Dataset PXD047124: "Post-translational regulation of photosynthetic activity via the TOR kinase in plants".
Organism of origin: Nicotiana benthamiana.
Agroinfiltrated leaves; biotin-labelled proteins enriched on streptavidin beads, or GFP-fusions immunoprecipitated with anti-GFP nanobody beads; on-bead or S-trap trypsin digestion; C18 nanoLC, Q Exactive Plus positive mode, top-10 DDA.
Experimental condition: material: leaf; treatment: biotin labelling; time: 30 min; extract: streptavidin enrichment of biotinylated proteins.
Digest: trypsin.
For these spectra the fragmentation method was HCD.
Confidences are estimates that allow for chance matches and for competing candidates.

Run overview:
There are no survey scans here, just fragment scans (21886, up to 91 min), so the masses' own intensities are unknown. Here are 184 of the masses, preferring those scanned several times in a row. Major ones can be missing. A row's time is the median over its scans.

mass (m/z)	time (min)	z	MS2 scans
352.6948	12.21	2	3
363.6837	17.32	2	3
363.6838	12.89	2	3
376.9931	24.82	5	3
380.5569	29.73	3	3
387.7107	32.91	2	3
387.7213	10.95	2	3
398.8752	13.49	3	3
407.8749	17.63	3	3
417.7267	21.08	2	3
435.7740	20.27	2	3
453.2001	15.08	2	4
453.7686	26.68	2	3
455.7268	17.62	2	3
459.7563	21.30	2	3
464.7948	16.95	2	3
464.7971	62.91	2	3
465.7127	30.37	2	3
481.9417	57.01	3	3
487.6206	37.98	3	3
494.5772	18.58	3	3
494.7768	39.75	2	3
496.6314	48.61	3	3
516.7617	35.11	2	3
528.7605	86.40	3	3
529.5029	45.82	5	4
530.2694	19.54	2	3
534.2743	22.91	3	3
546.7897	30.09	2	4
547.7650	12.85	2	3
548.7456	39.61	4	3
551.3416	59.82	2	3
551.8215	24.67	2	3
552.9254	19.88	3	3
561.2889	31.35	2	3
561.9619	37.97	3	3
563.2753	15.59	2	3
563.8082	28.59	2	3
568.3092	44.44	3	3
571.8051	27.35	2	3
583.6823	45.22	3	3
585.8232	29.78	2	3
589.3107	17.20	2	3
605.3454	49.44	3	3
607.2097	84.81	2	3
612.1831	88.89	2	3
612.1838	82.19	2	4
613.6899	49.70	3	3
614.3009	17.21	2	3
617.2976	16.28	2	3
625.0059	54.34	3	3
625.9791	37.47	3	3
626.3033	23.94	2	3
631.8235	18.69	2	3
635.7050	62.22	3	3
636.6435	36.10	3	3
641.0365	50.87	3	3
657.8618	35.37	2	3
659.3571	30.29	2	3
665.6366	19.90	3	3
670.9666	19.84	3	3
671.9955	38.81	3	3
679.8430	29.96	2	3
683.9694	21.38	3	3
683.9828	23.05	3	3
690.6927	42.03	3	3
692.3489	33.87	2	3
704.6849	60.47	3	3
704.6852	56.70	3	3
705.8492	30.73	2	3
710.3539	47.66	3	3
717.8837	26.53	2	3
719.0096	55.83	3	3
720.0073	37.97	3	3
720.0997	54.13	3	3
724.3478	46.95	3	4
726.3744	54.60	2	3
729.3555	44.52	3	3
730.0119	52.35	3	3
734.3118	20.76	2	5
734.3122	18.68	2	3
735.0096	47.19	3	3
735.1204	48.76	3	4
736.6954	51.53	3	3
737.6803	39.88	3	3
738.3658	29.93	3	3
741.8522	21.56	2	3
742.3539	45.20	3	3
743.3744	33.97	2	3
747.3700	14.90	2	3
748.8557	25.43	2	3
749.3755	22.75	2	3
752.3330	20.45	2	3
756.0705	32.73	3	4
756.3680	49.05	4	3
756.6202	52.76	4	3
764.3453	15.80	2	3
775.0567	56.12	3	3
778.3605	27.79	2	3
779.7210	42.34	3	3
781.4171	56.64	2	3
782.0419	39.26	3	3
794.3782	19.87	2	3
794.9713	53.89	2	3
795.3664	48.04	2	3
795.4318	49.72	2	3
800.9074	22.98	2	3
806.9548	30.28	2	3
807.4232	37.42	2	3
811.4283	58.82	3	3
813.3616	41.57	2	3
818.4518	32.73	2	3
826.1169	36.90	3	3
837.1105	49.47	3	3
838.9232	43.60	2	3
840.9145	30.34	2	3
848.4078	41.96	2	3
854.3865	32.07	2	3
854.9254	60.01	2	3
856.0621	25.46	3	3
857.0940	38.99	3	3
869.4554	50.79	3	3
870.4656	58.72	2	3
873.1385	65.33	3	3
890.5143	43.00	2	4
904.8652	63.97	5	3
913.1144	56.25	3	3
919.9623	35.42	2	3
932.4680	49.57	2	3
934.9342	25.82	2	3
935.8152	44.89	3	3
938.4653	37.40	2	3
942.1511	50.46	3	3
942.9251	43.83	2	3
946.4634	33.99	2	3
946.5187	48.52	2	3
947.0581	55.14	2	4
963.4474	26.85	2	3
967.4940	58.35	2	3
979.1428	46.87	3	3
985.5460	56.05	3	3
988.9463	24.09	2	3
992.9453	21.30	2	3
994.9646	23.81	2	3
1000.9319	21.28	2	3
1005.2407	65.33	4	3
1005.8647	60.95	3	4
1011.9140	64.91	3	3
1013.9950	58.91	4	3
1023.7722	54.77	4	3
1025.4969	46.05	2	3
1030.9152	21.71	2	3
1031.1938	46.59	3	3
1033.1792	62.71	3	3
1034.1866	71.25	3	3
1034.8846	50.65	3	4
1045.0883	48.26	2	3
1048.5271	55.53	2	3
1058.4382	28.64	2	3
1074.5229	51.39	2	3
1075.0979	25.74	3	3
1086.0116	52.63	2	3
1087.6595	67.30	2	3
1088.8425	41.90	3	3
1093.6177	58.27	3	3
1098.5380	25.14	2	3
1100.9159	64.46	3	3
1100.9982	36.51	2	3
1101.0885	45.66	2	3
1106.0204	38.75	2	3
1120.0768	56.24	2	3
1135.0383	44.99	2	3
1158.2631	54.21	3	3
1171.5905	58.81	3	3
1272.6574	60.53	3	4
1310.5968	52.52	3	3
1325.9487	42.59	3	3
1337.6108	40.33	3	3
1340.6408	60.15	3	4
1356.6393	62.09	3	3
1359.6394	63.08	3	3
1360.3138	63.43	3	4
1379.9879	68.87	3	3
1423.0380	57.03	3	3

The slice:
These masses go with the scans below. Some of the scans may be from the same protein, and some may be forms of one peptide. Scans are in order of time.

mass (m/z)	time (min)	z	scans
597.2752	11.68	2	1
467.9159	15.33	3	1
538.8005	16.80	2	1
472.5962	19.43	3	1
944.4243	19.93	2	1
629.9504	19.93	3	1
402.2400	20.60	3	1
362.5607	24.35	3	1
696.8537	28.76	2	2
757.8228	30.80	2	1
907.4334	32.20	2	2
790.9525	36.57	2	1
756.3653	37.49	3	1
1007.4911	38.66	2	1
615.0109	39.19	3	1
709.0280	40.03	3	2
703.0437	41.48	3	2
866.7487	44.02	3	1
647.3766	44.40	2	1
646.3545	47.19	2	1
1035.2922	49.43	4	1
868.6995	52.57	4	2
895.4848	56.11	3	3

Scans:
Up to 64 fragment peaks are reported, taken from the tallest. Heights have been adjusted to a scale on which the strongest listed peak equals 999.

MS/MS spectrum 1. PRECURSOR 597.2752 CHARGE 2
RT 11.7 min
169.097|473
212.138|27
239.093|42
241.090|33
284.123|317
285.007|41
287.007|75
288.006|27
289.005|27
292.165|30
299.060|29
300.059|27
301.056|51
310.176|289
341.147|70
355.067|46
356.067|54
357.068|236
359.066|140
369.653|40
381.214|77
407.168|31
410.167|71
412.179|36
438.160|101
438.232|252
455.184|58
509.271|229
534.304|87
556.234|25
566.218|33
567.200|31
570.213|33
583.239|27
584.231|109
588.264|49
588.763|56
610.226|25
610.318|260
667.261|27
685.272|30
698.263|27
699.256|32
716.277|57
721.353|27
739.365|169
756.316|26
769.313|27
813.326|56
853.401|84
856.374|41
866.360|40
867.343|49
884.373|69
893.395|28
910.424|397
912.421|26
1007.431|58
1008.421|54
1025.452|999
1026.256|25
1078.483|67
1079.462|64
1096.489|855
Fragment matches: 310.176 y2 +YK | 381.214 y3 +A | 438.232 y4 +G | 509.271 y5 +A | 610.318 y6 +T | 739.365 y7 +E | 853.401 y8 +N | 910.424 y9 +G | 1025.452 y10 +D | 1096.489 y11 +A | 169.097 b2 +PA | 284.123 b3 +D | 341.147 b4 +G | 455.184 b5 +N | 584.231 b6 +E | 685.272 b7 +T | 756.316 b8 +A | 813.326 b9 +G | 884.373 b10 +A | 292.165 y2-18 | 721.353 y7-18 | 893.395 y9-17 | 1007.431 y10-18 | 1008.421 y10-17 | 1078.483 y11-18 | 1079.462 y11-17 | 438.160 b5-17 | 566.218 b6-18 | 567.200 b6-17 | 667.261 b7-18 | 866.360 b10-18 | 867.343 b10-17 | 556.234 a6 | 856.374 a10 | 588.264 precursor-18^2 | 588.763 precursor-17^2
Rank 1: PADGNETAGAYK (99%)
Source protein: transketolase (LOC104230044, A0A1U7WM95, Nicotiana sylvestris)

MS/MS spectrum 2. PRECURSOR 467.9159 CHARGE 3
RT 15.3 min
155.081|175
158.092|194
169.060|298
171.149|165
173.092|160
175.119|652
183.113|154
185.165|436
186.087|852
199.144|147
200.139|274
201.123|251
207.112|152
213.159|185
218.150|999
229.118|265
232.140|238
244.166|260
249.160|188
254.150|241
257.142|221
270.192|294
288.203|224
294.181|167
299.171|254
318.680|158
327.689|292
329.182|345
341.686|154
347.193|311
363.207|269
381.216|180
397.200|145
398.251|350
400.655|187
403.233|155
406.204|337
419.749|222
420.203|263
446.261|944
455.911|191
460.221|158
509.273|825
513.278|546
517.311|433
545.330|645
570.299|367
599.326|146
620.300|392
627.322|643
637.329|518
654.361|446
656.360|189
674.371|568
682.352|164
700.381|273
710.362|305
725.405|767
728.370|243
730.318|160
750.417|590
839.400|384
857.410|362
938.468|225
Fragment matches: 218.150 y2 +AK | 347.193 y3 +E | 446.261 y4 +V | 545.330 y5 +V | 674.371 y6 +E | 270.192 b2 +RI | 398.251 b3 +Q | 513.278 b4 +D | 257.142 b4^2 | 570.299 b5 +G | 627.322 b6 +G | 728.370 b7 +T | 857.410 b8 +E | 200.139 y2-18 | 201.123 y2-17 | 329.182 y3-18 | 656.360 y6-18 | 710.362 b7-18 | 839.400 b8-18 | 420.203 b8-18^2 | 938.468 b9-18 | 599.326 a6
Rank 1: RIQDGGTEVVEAK (99%)
Source protein: malate dehydrogenase (LOC107797501, A0A1S4AGW0, Nicotiana tabacum)

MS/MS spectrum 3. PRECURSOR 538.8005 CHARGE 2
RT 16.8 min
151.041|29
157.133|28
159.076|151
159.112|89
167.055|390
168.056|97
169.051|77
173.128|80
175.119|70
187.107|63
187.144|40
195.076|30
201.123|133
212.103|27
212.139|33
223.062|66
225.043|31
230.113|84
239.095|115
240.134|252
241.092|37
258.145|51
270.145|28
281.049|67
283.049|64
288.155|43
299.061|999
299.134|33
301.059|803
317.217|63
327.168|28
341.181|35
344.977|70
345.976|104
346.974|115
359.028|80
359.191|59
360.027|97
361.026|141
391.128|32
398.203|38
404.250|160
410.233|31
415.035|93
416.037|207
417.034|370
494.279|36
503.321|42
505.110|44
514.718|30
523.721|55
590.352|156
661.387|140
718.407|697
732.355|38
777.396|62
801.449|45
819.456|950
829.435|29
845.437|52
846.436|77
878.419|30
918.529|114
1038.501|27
Fragment matches: 317.217 y3 +GLK | 404.250 y4 +S | 503.321 y5 +V | 590.352 y6 +S | 661.387 y7 +A | 718.407 y8 +G | 819.456 y9 +T | 410.233 y9^2 | 918.529 y10 +V | 159.076 b2 +AS | 258.145 b3 +V | 359.191 b4 +T | 801.449 y9-18 | 494.279 y11-18^2 | 240.134 b3-18 | 341.181 b4-18 | 398.203 b5-18 | 212.103 internal-TGA-18 | 230.113 internal-TGA | 270.145 internal-SVT-18 | 288.155 internal-SVT
Rank 1: ASVTGASVSGLK (99%)
Source protein: glucose-6-phosphate 1-epimerase (LOC104240610, A0A1U7Y3F0, Nicotiana sylvestris)

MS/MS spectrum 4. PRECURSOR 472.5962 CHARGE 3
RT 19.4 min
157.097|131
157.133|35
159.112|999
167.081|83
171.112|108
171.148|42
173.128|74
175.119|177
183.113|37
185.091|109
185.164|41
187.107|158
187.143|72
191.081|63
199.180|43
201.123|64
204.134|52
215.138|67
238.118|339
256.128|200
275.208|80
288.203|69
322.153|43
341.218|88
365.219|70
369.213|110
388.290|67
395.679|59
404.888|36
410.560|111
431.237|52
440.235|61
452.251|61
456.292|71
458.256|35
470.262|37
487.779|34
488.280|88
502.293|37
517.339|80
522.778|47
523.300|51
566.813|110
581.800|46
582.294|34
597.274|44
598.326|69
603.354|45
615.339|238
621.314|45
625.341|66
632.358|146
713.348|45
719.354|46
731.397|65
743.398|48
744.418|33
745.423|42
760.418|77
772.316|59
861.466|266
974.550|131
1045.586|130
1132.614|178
Fragment matches: 275.208 y2 +KK | 388.290 y3 +L | 517.339 y4 +E | 632.358 y5 +D | 760.418 y6 +Q | 861.466 y7 +T | 431.237 y7^2 | 974.550 y8 +L | 487.779 y8^2 | 1045.586 y9 +A | 523.300 y9^2 | 1132.614 y10 +S | 566.813 y10^2 | 615.339 y11^2 +P | 410.560 y11^3 | 187.107 b2 +SV | 743.398 y6-17 | 159.112 a2 | 157.097 internal-PS-28 | 167.081 internal-PS-18 | 185.091 internal-PS | 187.143 internal-LT-28 | 215.138 internal-LT | 238.118 internal-PSA-18 | 256.128 internal-PSA | 369.213 internal-PSAL | 470.262 internal-PSALT
Rank 1: SVPSALTQDELKK (99%)
Source protein: ribose-5-phosphate isomerase (LOC104221680, A0A1U7VT74, Nicotiana sylvestris)

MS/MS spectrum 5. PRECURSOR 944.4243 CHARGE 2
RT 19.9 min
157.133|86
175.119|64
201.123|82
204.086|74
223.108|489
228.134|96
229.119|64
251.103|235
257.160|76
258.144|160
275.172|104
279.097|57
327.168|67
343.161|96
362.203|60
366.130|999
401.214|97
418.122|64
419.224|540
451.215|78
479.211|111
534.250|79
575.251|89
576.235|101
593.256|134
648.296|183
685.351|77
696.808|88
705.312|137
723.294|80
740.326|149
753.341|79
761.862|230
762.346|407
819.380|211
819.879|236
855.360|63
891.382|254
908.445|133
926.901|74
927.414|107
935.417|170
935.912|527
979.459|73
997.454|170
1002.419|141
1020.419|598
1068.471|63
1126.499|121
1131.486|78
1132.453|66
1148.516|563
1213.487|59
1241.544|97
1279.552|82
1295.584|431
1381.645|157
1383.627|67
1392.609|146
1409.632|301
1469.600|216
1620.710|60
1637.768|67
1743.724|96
Fragment matches: 275.172 y2 +QK | 362.203 y3 +S | 419.224 y4 +G | 534.250 y5 +D | 648.296 y6 +N | 762.346 y7 +N | 891.382 y8 +E | 1020.419 y9 +E | 1148.516 y10 +K | 1295.584 y11 +F | 1409.632 y12 +N | 705.312 y12^2 | 761.862 y13^2 +L | 1637.768 y14 +D | 819.380 y14^2 | 251.103 b2 +SY | 366.130 b3 +D | 479.211 b4 +L | 593.256 b5 +N | 740.326 b6 +F | 997.454 b8 +KE | 1126.499 b9 +E | 1469.600 b12 +NND | 257.160 y2-18 | 258.144 y2-17 | 401.214 y4-18 | 1002.419 y9-18 | 1131.486 y10-17 | 1392.609 y12-17 | 696.808 y12-17^2 | 753.341 y13-17^2 | 1620.710 y14-17 | 575.251 b5-18 | 576.235 b5-17 | 723.294 b6-17 | 979.459 b8-18 | 223.108 a2 | 451.215 a4 | 935.417 precursor-18^2 | 935.912 precursor-17^2 | 201.123 internal-DL-28 | 228.134 internal-LN | 229.119 internal-DL | 279.097 internal-YD | 343.161 internal-DLN | 819.879 y14^2 iso1
Rank 1: SYDLNFKEENNDGSQK (99%)
Source protein: phosphopyruvate hydratase (LOC104215959, A0A1U7VQN7, Nicotiana sylvestris)

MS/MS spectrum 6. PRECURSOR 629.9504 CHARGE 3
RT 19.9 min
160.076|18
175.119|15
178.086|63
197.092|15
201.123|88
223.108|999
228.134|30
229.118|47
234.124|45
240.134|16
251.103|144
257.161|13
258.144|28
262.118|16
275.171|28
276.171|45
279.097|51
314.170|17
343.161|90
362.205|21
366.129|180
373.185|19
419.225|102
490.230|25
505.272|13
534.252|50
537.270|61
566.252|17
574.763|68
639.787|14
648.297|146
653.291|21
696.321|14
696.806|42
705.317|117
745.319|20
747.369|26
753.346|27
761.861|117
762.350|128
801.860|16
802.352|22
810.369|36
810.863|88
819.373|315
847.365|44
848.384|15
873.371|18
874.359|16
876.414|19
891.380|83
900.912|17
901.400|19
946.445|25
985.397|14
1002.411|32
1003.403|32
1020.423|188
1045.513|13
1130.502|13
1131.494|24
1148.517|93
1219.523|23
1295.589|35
The same neutral mass as scan 5, at another charge and at about the same time. The peaks in common include that scan's y6, y8, y9, y10, y11, y12^2, y13^2 and y14^2.
Fragment matches: 275.171 y2 +QK | 362.205 y3 +S | 419.225 y4 +G | 534.252 y5 +D | 648.297 y6 +N | 891.380 y8 +EN | 1020.423 y9 +E | 1148.517 y10 +K | 574.763 y10^2 | 1295.589 y11 +F | 705.317 y12^2 +N | 761.861 y13^2 +L | 819.373 y14^2 +D | 900.912 y15^2 +Y | 251.103 b2 +SY | 366.129 b3 +D | 257.161 y2-18 | 258.144 y2-17 | 745.319 y7-17 | 873.371 y8-18 | 874.359 y8-17 | 1002.411 y9-18 | 1003.403 y9-17 | 1130.502 y10-18 | 1131.494 y10-17 | 566.252 y10-17^2 | 639.787 y11-17^2 | 696.806 y12-17^2 | 753.346 y13-17^2 | 810.369 y14-18^2 | 810.863 y14-17^2 | 490.230 b8-18^2 | 223.108 a2 | 201.123 internal-DL-28 | 228.134 internal-LN | 229.118 internal-DL | 234.124 internal-NF-28 | 262.118 internal-NF | 276.171 internal-FK | 279.097 internal-YD | 343.161 internal-DLN
Rank 1: SYDLNFKEENNDGSQK (99%)
Source protein: phosphopyruvate hydratase (LOC104215959, A0A1U7VQN7, Nicotiana sylvestris)

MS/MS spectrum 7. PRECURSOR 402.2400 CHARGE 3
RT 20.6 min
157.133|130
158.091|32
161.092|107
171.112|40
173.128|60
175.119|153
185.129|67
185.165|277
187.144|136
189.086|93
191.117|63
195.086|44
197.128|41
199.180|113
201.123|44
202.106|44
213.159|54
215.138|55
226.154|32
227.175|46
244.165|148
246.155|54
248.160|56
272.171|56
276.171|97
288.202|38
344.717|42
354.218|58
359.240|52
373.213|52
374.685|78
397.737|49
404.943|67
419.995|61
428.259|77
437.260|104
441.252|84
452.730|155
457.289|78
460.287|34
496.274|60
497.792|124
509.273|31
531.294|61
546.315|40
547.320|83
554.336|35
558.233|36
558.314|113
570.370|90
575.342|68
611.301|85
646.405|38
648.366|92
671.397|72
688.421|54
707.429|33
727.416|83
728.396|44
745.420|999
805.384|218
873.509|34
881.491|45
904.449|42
Fragment matches: 175.119 y1 +R | 246.155 y2 +A | 359.240 y3 +I | 547.320 y5 +ST | 648.366 y6 +T | 873.509 y8 +KP | 437.260 y8^2 | 546.315 y10^2 +AF | 185.129 b2 +IA | 460.287 b4 +FK | 745.420 b7 +PTS | 373.213 b7^2 | 158.091 y1-17 | 428.259 y8-18^2 | 727.416 b7-18 | 728.396 b7-17 | 157.133 a2
Rank 1: IAFKPTSTIAR (99%)
Source protein: Chorismate synthase (LOC104231760, A0A1U7WWY9, Nicotiana sylvestris)
Further peaks fit a co-eluting peptide: STLVGHDTFTK, charge 3, m/z 402.54; its peaks: 189.086 b2 | 248.160 y2 | 496.274 y4 | 611.301 y5 | 805.384 y7 | 904.449 y8

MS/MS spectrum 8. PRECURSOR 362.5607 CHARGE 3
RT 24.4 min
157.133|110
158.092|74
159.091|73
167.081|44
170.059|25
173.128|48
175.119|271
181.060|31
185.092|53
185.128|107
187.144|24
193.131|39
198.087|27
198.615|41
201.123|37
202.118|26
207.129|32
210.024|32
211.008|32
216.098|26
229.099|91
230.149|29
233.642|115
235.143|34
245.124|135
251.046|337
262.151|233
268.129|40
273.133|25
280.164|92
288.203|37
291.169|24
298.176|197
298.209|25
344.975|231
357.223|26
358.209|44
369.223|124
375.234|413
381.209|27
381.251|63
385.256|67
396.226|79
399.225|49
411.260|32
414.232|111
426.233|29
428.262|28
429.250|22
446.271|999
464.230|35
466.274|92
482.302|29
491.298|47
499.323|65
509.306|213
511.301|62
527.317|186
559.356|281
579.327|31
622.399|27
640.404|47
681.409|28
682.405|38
Fragment matches: 175.119 y1 +R | 262.151 y2 +S | 375.234 y3 +L | 446.271 y4 +A | 559.356 y5 +L | 230.149 b2 +KT | 414.232 b4 +PS | 527.317 b5 +I | 640.404 b6 +L | 158.092 y1-17 | 245.124 y2-17 | 357.223 y3-18 | 358.209 y3-17 | 428.262 y4-18 | 429.250 y4-17 | 396.226 b4-18 | 198.615 b4-18^2 | 509.306 b5-18 | 499.323 a5 | 157.133 internal-LA-28 | 167.081 internal-PS-18 | 173.128 internal-SI-28 | 185.092 internal-PS | 185.128 internal-LA | 201.123 internal-SI | 280.164 internal-PSI-18 | 298.176 internal-PSI | 298.209 internal-ILA | 399.225 internal-TPSI | 411.260 internal-PSIL
Rank 1: KTPSILALSR (99%)
Source protein: transketolase (LOC104230044, A0A1U7WM95, Nicotiana sylvestris)

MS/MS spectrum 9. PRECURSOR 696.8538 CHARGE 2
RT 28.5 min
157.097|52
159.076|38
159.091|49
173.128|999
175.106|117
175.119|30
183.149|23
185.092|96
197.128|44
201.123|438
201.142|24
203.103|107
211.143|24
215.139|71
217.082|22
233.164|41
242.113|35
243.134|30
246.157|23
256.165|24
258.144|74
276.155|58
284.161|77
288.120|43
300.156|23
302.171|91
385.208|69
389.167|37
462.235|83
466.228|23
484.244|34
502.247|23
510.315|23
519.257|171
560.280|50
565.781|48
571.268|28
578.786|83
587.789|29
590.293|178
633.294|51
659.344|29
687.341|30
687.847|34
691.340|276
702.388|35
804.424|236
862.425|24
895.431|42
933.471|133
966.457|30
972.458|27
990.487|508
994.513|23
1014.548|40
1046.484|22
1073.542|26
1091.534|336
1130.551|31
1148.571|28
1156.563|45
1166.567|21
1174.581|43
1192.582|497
Fragment matches: none
Rank 1: no confident match

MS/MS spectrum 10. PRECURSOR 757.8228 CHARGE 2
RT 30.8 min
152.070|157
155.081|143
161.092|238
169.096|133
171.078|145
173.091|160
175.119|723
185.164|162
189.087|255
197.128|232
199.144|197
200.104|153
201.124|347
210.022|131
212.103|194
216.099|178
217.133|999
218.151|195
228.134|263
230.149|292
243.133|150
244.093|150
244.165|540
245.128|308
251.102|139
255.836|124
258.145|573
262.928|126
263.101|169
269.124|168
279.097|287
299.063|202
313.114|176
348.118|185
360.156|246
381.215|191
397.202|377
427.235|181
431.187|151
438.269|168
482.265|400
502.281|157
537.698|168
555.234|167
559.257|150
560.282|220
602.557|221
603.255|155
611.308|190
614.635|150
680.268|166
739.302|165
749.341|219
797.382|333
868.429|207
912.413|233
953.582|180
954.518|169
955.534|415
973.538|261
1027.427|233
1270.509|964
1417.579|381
Fragment matches: 218.151 y2 +AK | 381.215 y3 +Y | 482.265 y4 +T | 611.308 y5 +E | 797.382 y6 +W | 912.413 y7 +D | 1027.427 y8 +D | 1270.509 y10 +DQ | 1417.579 y11 +F | 245.128 b2 +PF | 360.156 b3 +D | 201.124 y2-17 | 217.133 a2
Rank 1: PFDQDDWETYAK (99%)
Source protein: phosphopyruvate hydratase (LOC104215959, A0A1U7VQN7, Nicotiana sylvestris)

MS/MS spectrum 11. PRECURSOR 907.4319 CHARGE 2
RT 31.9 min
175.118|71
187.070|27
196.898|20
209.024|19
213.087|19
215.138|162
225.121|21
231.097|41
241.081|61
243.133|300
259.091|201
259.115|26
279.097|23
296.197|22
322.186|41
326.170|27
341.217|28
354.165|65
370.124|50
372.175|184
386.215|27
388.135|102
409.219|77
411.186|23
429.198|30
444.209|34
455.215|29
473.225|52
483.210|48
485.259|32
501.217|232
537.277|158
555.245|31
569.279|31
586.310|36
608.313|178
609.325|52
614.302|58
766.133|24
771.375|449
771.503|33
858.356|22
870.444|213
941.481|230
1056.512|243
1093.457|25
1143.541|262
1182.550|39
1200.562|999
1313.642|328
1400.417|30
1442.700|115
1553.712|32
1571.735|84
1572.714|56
Fragment matches: 175.118 y1 +R | 322.186 y2 +F | 409.219 y3 +S | 537.277 y5 +GA | 608.313 y6 +A | 771.375 y7 +Y | 870.444 y8 +V | 941.481 y9 +A | 1056.512 y10 +D | 1143.541 y11 +S | 1200.562 y12 +G | 1313.642 y13 +L | 1571.735 y15 +EE | 243.133 b2 +IE | 372.175 b3 +E | 501.217 b4 +E | 614.302 b5 +L | 1182.550 y12-18 | 1553.712 y15-18 | 225.121 b2-18 | 354.165 b3-18 | 483.210 b4-18 | 215.138 a2 | 473.225 a4 | 586.310 a5 | 187.070 internal-DA | 231.097 internal-EE-28 | 241.081 internal-EE-18 | 259.091 internal-EE | 370.124 internal-EEE-18 | 388.135 internal-EEE | 429.198 internal-EELG
Rank 1: IEEELGSDAVYAGASFR (99%)
Source protein: phosphopyruvate hydratase (LOC104215959, A0A1U7VQN7, Nicotiana sylvestris)

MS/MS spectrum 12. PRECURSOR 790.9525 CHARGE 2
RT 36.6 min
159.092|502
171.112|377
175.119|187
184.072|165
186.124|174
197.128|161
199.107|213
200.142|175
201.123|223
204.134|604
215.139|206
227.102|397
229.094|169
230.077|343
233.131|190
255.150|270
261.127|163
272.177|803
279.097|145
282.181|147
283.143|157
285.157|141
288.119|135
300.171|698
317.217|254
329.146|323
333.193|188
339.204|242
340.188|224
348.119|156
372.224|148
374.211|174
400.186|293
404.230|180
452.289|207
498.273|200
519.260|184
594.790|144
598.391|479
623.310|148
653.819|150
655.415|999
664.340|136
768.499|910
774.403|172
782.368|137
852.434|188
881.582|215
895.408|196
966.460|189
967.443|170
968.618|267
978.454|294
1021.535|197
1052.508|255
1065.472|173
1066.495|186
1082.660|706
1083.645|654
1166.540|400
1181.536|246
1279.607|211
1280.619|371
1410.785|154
Fragment matches: 204.134 y2 +GK | 317.217 y3 +I | 598.391 y6 +PAL | 655.415 y7 +G | 768.499 y8 +I | 881.582 y9 +I | 968.618 y10 +S | 1082.660 y11 +N | 1410.785 y14 +NN(+0.98)V | 171.112 b2 +AV | 285.157 b3 +N | 400.186 b4 +N(+0.98) | 186.124 y2-18 | 282.181 internal-PAL | 329.146 internal-VNN(+0.98) | 339.204 internal-IGPA | 452.289 internal-PALIG
Rank 1: AVNN(+0.98)VNSIIGPALIGK (85%); AVNNVN(+0.98)SIIGPALIGK (5%)
The doubt is over which residue is modified.
Source protein: phosphopyruvate hydratase (LOC104215959, A0A1U7VQN7, Nicotiana sylvestris)

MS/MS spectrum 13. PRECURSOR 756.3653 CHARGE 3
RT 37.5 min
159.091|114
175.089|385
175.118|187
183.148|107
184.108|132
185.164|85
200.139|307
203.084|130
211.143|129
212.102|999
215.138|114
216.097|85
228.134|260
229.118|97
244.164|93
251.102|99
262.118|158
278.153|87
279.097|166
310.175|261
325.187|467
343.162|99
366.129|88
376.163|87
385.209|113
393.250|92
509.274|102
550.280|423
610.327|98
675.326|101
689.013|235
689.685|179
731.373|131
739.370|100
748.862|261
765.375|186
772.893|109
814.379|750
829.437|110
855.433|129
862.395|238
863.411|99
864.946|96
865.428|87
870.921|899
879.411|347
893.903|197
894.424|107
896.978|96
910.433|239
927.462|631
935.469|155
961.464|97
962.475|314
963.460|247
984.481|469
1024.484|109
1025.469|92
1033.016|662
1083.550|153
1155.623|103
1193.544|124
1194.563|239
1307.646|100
Against scan 1, the neutral mass is about 1073.54 Da heavier. The peaks in common include that scan's y2, y5, y6, y7, y9 and y10.
Fragment matches: 310.175 y2 +YK | 509.274 y5 +AGA | 610.327 y6 +T | 739.370 y7 +E | 910.433 y9 +GN | 1025.469 y10 +D | 1193.544 y12 +PA | 675.326 y13^2 +R | 748.862 y14^2 +F | 814.379 y15^2 +M | 870.921 y16^2 +L | 927.462 y17^2 +I | 984.481 y18^2 +N | 1033.016 y19^2 +P | 689.013 y19^3 | 203.084 b2 +AM | 862.395 y16-17^2 | 1024.484 y19-17^2 | 175.089 a2 | 184.108 internal-PN-28 | 200.139 internal-NI-28 | 212.102 internal-PN | 228.134 internal-NI | 325.187 internal-PNI
Rank 1: AMPNILMFRPADGNETAGAYK (90%)
Source protein: transketolase (LOC104230044, A0A1U7WM95, Nicotiana sylvestris)

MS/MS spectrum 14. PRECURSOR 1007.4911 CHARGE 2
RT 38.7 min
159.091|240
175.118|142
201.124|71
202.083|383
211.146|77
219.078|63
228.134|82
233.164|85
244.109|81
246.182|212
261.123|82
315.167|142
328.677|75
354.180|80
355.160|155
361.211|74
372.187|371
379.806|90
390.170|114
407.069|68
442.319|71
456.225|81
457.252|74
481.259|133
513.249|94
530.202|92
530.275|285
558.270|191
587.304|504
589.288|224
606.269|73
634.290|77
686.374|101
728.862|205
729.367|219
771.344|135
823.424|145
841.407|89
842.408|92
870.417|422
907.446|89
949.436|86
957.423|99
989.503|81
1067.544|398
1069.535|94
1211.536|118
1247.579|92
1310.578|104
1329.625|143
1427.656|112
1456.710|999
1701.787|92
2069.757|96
Fragment matches: 246.182 y2 +VK | 361.211 y3 +D | 587.304 y5 +PE | 686.374 y6 +V | 823.424 y7 +H | 1067.544 y9 +PF | 1456.710 y12 +PYE | 728.862 y12^2 | 202.083 b2 +SN | 315.167 b3 +L | 372.187 b4 +G | 558.270 b5 +W | 1427.656 b12 | 841.407 y14-18^2 | 354.180 b4-18 | 355.160 b4-17 | 1310.578 b11-18 | 530.275 a5 | 228.134 internal-NL | 244.109 internal-GW | 261.123 internal-PY | 390.170 internal-PYE | 481.259 internal-PFHV | 634.290 internal-PYEPF | 771.344 internal-PYEPFH | 159.091 imm(W) | 729.367 y12^2 iso1
Rank 1: SNLGWPYEPFHVPEDVK (99%)
Source protein: transketolase (LOC104230044, A0A1U7WM95, Nicotiana sylvestris)

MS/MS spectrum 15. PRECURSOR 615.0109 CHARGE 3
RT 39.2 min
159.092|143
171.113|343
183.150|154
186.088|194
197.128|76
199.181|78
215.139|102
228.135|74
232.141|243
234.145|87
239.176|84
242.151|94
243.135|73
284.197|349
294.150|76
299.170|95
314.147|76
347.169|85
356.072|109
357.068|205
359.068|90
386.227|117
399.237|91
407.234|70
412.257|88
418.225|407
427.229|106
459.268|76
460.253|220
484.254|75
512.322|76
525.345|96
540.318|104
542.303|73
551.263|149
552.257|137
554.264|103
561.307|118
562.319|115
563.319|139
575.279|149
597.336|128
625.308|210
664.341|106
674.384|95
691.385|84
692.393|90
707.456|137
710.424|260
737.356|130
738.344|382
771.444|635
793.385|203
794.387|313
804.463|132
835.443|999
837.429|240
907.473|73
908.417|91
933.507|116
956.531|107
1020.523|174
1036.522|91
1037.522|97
Fragment matches: 294.150 y2 +M(+15.99)K | 407.234 y3 +L | 554.264 y4 +M(+15.99) | 625.308 y5 +A | 835.443 y7 +PL | 418.225 y7^2 | 1020.523 y9 +GQ | 171.113 b2 +VA | 284.197 b3 +I | 525.345 b6 +LGA | 710.424 b9 +AGG | 561.307 y5-64 | 771.444 y7-64 | 386.227 y7-64^2 | 956.531 y9-64 | 186.088 internal-AGG | 228.135 internal-GGI | 242.151 internal-LGA | 299.170 internal-IGQ | 542.303 internal-PLAM(+15.99)L
Rank 1: VAILGAAGGIGQPLAM(+15.99)LM(+15.99)K (99%)
Source protein: malate dehydrogenase (LOC107797501, A0A1S4AGW0, Nicotiana tabacum)

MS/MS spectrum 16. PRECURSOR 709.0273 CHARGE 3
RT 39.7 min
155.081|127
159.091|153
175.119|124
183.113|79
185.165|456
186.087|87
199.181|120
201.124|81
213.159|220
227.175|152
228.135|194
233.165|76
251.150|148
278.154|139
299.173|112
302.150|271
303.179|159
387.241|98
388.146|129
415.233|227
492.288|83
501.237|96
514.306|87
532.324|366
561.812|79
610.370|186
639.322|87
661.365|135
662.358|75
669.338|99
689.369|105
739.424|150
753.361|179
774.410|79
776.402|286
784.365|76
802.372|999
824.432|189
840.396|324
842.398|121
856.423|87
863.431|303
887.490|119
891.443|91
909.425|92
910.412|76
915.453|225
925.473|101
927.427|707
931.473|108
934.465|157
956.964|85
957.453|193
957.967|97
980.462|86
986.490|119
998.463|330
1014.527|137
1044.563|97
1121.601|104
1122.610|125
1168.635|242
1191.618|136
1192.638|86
Fragment matches: 278.154 y2 +MK | 492.288 y4 +TL | 639.322 y5 +M(+15.99) | 753.361 y6 +N | 840.396 y7 +S | 927.427 y8 +S | 998.463 y9 +A | 956.964 y19^2 | 213.159 b2 +VL | 514.306 b5 +PGF | 1014.527 b11 | 689.369 y6-64 | 776.402 y7-64 | 863.431 y8-64 | 909.425 y8-18 | 910.412 y8-17 | 934.465 y9-64 | 980.462 y9-18 | 185.165 a2 | 228.135 internal-LGG | 302.150 internal-PGF | 415.233 internal-LPGF
Rank 1: VLPGFLGGSADLASSNM(+15.99)TLMK (98%)
Source protein: transketolase (LOC104230044, A0A1U7WM95, Nicotiana sylvestris)

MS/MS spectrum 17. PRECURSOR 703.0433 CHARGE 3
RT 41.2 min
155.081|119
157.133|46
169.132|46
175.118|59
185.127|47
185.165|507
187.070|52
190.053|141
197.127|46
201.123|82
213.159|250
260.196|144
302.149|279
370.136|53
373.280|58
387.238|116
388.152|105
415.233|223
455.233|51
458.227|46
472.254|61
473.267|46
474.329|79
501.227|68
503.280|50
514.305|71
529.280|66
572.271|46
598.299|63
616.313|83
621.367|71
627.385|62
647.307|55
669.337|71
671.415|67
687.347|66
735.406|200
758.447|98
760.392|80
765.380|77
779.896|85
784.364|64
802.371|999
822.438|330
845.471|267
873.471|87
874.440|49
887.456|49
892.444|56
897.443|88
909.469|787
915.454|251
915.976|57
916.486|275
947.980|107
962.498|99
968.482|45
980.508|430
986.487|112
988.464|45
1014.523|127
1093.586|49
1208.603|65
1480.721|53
Fragment matches: 260.196 y2 +LK | 373.280 y3 +L | 474.329 y4 +T | 621.367 y5 +M(+15.99) | 735.406 y6 +N | 822.438 y7 +S | 909.469 y8 +S | 455.233 y8^2 | 980.508 y9 +A | 1093.586 y10 +L | 1480.721 y15 | 947.980 y19^2 | 213.159 b2 +VL | 514.305 b5 +PGF | 627.385 b6 +L | 1014.523 b11 | 845.471 y8-64 | 892.444 y8-17 | 962.498 y9-18 | 915.976 y19-64^2 | 185.165 a2 | 155.081 internal-PG | 157.133 internal-LA-28 | 185.127 internal-LA | 187.070 internal-AD | 302.149 internal-PGF | 415.233 internal-LPGF | 472.254 internal-PGFLG | 529.280 internal-PGFLGG
Rank 1: VLPGFLGGSADLASSNM(+15.99)TLLK (99%)
Source protein: a variant or close relative of transketolase (LOC104230044, A0A1U7WM95, Nicotiana sylvestris)

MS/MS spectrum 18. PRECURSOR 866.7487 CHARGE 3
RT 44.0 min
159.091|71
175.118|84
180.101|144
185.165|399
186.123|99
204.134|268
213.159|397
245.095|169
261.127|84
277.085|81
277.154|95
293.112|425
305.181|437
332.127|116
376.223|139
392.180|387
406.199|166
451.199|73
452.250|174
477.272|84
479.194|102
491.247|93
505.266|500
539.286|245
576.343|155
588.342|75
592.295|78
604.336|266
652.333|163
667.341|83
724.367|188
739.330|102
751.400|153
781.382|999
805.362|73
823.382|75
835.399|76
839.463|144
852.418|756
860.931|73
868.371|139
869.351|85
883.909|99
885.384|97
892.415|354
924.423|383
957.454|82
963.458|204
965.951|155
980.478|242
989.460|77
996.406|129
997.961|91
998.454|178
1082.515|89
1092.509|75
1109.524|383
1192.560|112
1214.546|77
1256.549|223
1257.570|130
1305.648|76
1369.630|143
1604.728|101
Fragment matches: 204.134 y2 +GK | 305.181 y3 +T | 452.250 y4 +F | 539.286 y5 +S | 667.341 y6 +Q | 724.367 y7 +G | 781.382 y8 +G | 852.418 y9 +A | 980.478 y10 +Q | 1109.524 y11 +E | 1256.549 y12 +M(+15.99) | 1369.630 y13 +L | 924.423 y17^2 | 997.961 y18^2 +F | 213.159 b2 +VL | 376.223 b3 +Y | 505.266 b4 +E | 604.336 b5 +V | 751.400 b6 +F | 1082.515 b9 +PM(+15.99)S | 186.123 y2-18 | 835.399 y9-17 | 963.458 y10-17 | 1092.509 y11-17 | 1192.560 y12-64 | 1305.648 y13-64 | 892.415 y17-64^2 | 965.951 y18-64^2 | 185.165 a2 | 477.272 a4 | 245.095 internal-PM(+15.99) | 261.127 internal-LM(+15.99) | 277.085 internal-M(+15.99)E | 277.154 internal-LY | 293.112 internal-YE | 332.127 internal-PM(+15.99)S | 392.180 internal-YEV | 406.199 internal-LYE | 479.194 internal-FPM(+15.99)S | 998.454 y18^2 iso1
Rank 1: VLYEVFPM(+15.99)SFLM(+15.99)EQAGGQSFTGK (99%)
Source protein: Fructose-1,6-bisphosphatase, cytosolic (LOC107807379, A0A1S4BE66, Nicotiana tabacum)

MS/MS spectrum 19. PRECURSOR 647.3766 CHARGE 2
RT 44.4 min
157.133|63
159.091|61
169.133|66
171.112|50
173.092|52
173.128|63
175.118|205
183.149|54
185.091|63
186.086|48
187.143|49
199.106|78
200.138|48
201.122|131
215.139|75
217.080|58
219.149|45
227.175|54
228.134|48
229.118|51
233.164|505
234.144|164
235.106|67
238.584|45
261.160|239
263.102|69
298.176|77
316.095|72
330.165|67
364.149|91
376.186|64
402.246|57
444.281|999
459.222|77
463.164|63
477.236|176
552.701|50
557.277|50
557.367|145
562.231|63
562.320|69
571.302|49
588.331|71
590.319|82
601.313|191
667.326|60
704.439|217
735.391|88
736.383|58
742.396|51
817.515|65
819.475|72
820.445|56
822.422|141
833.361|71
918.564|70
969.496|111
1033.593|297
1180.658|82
Fragment matches: 234.144 y2 +SK | 444.281 y4 +PL | 557.367 y5 +I | 704.439 y6 +F | 817.515 y7 +L | 918.564 y8 +T | 1033.593 y9 +D | 1180.658 y10 +F | 261.160 b2 +IF | 376.186 b3 +D | 477.236 b4 +T | 590.319 b5 +L | 459.222 b4-18 | 233.164 a2 | 562.320 a5 | 173.128 internal-LS-28 | 187.143 internal-TL-28 | 201.122 internal-LS | 215.139 internal-TL | 217.080 internal-DT | 235.106 internal-FD-28 | 263.102 internal-FD | 298.176 internal-PLS | 330.165 internal-DTL | 364.149 internal-FDT
Rank 1: IFDTLFIPLSK (99%)
Source protein: Protein LYK5 (LOC107818917, A0A1S4CHL3, Nicotiana tabacum)

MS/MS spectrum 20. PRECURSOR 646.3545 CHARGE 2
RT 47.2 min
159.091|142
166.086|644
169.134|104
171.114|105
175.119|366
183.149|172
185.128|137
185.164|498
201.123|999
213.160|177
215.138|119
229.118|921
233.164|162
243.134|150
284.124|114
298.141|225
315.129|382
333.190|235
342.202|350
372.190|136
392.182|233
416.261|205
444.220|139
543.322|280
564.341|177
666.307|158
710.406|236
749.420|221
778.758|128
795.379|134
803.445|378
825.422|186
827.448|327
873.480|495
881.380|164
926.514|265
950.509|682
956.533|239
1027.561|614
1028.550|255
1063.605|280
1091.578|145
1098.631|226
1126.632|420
Fragment matches: 166.086 y1 +F | 803.445 y7 | 950.509 y8 +F | 1063.605 y9 +L | 229.118 b2 +DL | 342.202 b3 +L | 956.533 b8 | 1027.561 b9 +A | 1126.632 b10 +V | 201.123 a2 | 1098.631 a10 | 171.114 internal-AV | 284.124 internal-PDA
Rank 1: DLLFVRPDAVF (99%)
Source protein: glucose-6-phosphate 1-epimerase (LOC104240610, A0A1U7Y3F0, Nicotiana sylvestris)

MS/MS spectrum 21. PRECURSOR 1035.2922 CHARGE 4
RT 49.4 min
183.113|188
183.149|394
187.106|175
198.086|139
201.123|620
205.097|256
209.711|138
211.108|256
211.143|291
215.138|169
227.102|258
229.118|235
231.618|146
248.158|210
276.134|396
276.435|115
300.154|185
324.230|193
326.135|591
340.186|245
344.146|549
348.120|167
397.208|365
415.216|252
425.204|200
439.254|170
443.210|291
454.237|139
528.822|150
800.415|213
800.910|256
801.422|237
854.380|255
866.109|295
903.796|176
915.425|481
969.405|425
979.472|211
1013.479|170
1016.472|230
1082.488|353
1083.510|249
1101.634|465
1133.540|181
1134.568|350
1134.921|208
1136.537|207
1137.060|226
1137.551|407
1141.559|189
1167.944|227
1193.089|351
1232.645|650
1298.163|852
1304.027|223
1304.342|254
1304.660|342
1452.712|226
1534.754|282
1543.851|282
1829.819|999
Fragment matches: 248.158 y2 +TK | 1829.819 y15 | 915.425 y15^2 | 979.472 y16^2 +K | 1136.537 y19^2 +SQV | 1193.089 y20^2 +L | 1298.163 y22^2 +PL | 1232.645 y34^3 | 1304.027 y36^3 +DV | 229.118 b2 +EV | 344.146 b3 +D | 443.210 b4 +V | 1543.851 b16 | 211.108 b2-18 | 326.135 b3-18 | 425.204 b4-18 | 201.123 a2 | 415.216 a4 | 183.149 internal-LP-28 | 211.143 internal-LP | 215.138 internal-TI | 324.230 internal-ILP
Rank 1: EVDVPVVGGHAGVTILPLLSQVKPPC(+57.02)SFTQEETEYLTK (60%)
Source protein: malate dehydrogenase (LOC107797501, A0A1S4AGW0, Nicotiana tabacum), if the peptide is right

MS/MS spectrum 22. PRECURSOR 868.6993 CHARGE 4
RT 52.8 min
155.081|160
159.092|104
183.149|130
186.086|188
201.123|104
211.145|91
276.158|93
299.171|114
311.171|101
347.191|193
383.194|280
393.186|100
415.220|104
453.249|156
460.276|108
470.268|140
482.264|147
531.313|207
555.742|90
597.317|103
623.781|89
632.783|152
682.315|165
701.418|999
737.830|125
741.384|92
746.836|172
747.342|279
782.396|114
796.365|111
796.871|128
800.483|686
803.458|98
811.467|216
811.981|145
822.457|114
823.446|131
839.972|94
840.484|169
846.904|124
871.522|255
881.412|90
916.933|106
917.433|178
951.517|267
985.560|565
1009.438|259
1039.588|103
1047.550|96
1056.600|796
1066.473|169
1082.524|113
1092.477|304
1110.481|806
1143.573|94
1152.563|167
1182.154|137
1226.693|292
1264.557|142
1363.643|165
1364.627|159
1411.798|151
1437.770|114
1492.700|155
Fragment matches: 276.158 y2 +EK | 347.191 y3 +A | 460.276 y4 +L | 531.313 y5 +A | 701.418 y7 +GL | 800.483 y8 +V | 871.522 y9 +A | 985.560 y10 +N | 1056.600 y11 +A | 1226.693 y13 +GI | 1411.798 y15 +GQ | 811.467 y17^2 +PL | 839.972 y18^2 +G | 393.186 b4 | 1009.438 b9 | 1110.481 b10 +T | 555.742 b10^2 | 1264.557 b12 +PG | 632.783 b12^2 | 1363.643 b13 +V | 682.315 b13^2 | 746.836 b14^2 +E | 796.365 b15^2 +V | 846.904 b16^2 +T | 1039.588 y11-17 | 1092.477 b10-18 | 623.781 b12-18^2 | 737.830 b14-18^2 | 916.933 b18-18^2 | 917.433 b18-17^2 | 155.081 internal-PG | 183.149 internal-PL-28 | 186.086 internal-GQ | 201.123 internal-VT | 211.145 internal-PL | 299.171 internal-LGQ | 383.194 internal-PGVE | 747.342 b14^2 iso1 | 796.871 b15^2 iso1
Rank 1: TPGHPENFETPGVEVTTGPLGQGIANAVGLALAEK (99%)
Source protein: transketolase (LOC104230044, A0A1U7WM95, Nicotiana sylvestris)

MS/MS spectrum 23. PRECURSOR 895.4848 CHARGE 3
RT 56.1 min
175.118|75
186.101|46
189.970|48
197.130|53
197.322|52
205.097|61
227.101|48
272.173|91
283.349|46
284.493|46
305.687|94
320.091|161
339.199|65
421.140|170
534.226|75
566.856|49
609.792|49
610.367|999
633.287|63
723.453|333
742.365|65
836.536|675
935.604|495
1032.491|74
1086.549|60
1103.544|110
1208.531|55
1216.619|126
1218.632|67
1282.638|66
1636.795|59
Fragment matches: 175.118 y1 +R | 272.173 y2 +P | 610.367 y6 | 305.687 y6^2 | 723.453 y7 +I | 836.536 y8 +I | 935.604 y9 +V | 205.097 b2 +GF | 1032.491 b10 | 1103.544 b11 +A | 1216.619 b12 +L | 320.091 internal-GM(+15.99)D | 421.140 internal-TGM(+15.99)D
Rank 1: GFLGQSELEAALTGM(+15.99)DLVIIPAGIPR (90%)
Source protein: malate dehydrogenase (LOC107797501, A0A1S4AGW0, Nicotiana tabacum) (or a close relative)

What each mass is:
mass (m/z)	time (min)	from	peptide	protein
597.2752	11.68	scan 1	PADGNETAGAYK	transketolase (A0A1U7WM95)
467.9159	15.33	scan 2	RIQDGGTEVVEAK	malate dehydrogenase (A0A1S4AGW0)
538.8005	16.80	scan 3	ASVTGASVSGLK	glucose-6-phosphate 1-epimerase (A0A1U7Y3F0)
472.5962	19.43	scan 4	SVPSALTQDELKK	ribose-5-phosphate isomerase (A0A1U7VT74)
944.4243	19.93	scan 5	SYDLNFKEENNDGSQK	phosphopyruvate hydratase (A0A1U7VQN7)
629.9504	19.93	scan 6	SYDLNFKEENNDGSQK	phosphopyruvate hydratase (A0A1U7VQN7)
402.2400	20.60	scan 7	IAFKPTSTIAR	Chorismate synthase (A0A1U7WWY9)
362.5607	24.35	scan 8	KTPSILALSR	transketolase (A0A1U7WM95)
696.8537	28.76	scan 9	unknown	-
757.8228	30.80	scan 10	PFDQDDWETYAK	phosphopyruvate hydratase (A0A1U7VQN7)
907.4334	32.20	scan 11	IEEELGSDAVYAGASFR	phosphopyruvate hydratase (A0A1U7VQN7)
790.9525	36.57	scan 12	AVNN(+0.98)VNSIIGPALIGK (site uncertain)	phosphopyruvate hydratase (A0A1U7VQN7)
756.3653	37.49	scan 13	AMPNILMFRPADGNETAGAYK	transketolase (A0A1U7WM95)
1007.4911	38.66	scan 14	SNLGWPYEPFHVPEDVK	transketolase (A0A1U7WM95)
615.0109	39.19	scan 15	VAILGAAGGIGQPLAM(+15.99)LM(+15.99)K	malate dehydrogenase (A0A1S4AGW0)
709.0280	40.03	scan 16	VLPGFLGGSADLASSNM(+15.99)TLMK	transketolase (A0A1U7WM95)
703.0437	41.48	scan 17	VLPGFLGGSADLASSNM(+15.99)TLLK	a variant or close relative of transketolase (A0A1U7WM95)
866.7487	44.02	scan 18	VLYEVFPM(+15.99)SFLM(+15.99)EQAGGQSFTGK	Fructose-1,6-bisphosphatase, cytosolic (A0A1S4BE66)
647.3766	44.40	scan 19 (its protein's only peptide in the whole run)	IFDTLFIPLSK	Protein LYK5 (A0A1S4CHL3) (rests on one peptide)
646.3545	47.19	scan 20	DLLFVRPDAVF	glucose-6-phosphate 1-epimerase (A0A1U7Y3F0)
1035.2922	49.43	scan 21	EVDVPVVGGHAGVTILPLLSQVKPPC(+57.02)SFTQEETEYLTK (uncertain)	malate dehydrogenase (A0A1S4AGW0), if the peptide is right
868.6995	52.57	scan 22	TPGHPENFETPGVEVTTGPLGQGIANAVGLALAEK	transketolase (A0A1U7WM95)
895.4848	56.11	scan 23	GFLGQSELEAALTGM(+15.99)DLVIIPAGIPR	malate dehydrogenase (A0A1S4AGW0) (or a close relative)

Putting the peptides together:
- Scans 1, 8, 13, 14, 16, 17 and 22: 7 peptides of transketolase (LOC104230044, A0A1U7WM95, Nicotiana sylvestris) or of its close relatives.
- Scans 2, 15 and 23: 3 peptides of malate dehydrogenase (LOC107797501, A0A1S4AGW0, Nicotiana tabacum). These scans cover residues 48-66, 100-125 and 250-262 of its 357 residues. 1 of the peptides could also come from a close relative. Scan 21 may belong here too.
- Scans 3 and 20: 2 peptides of glucose-6-phosphate 1-epimerase (LOC104240610, A0A1U7Y3F0, Nicotiana sylvestris). These scans cover residues 72-82 and 186-197 of its 302 residues.
- Scans 5, 6, 10, 11 and 12: 4 peptides of phosphopyruvate hydratase (LOC104215959, A0A1U7VQN7, Nicotiana sylvestris). These scans cover residues 66-81, 262-277, 302-313 and 422-438 of its 444 residues.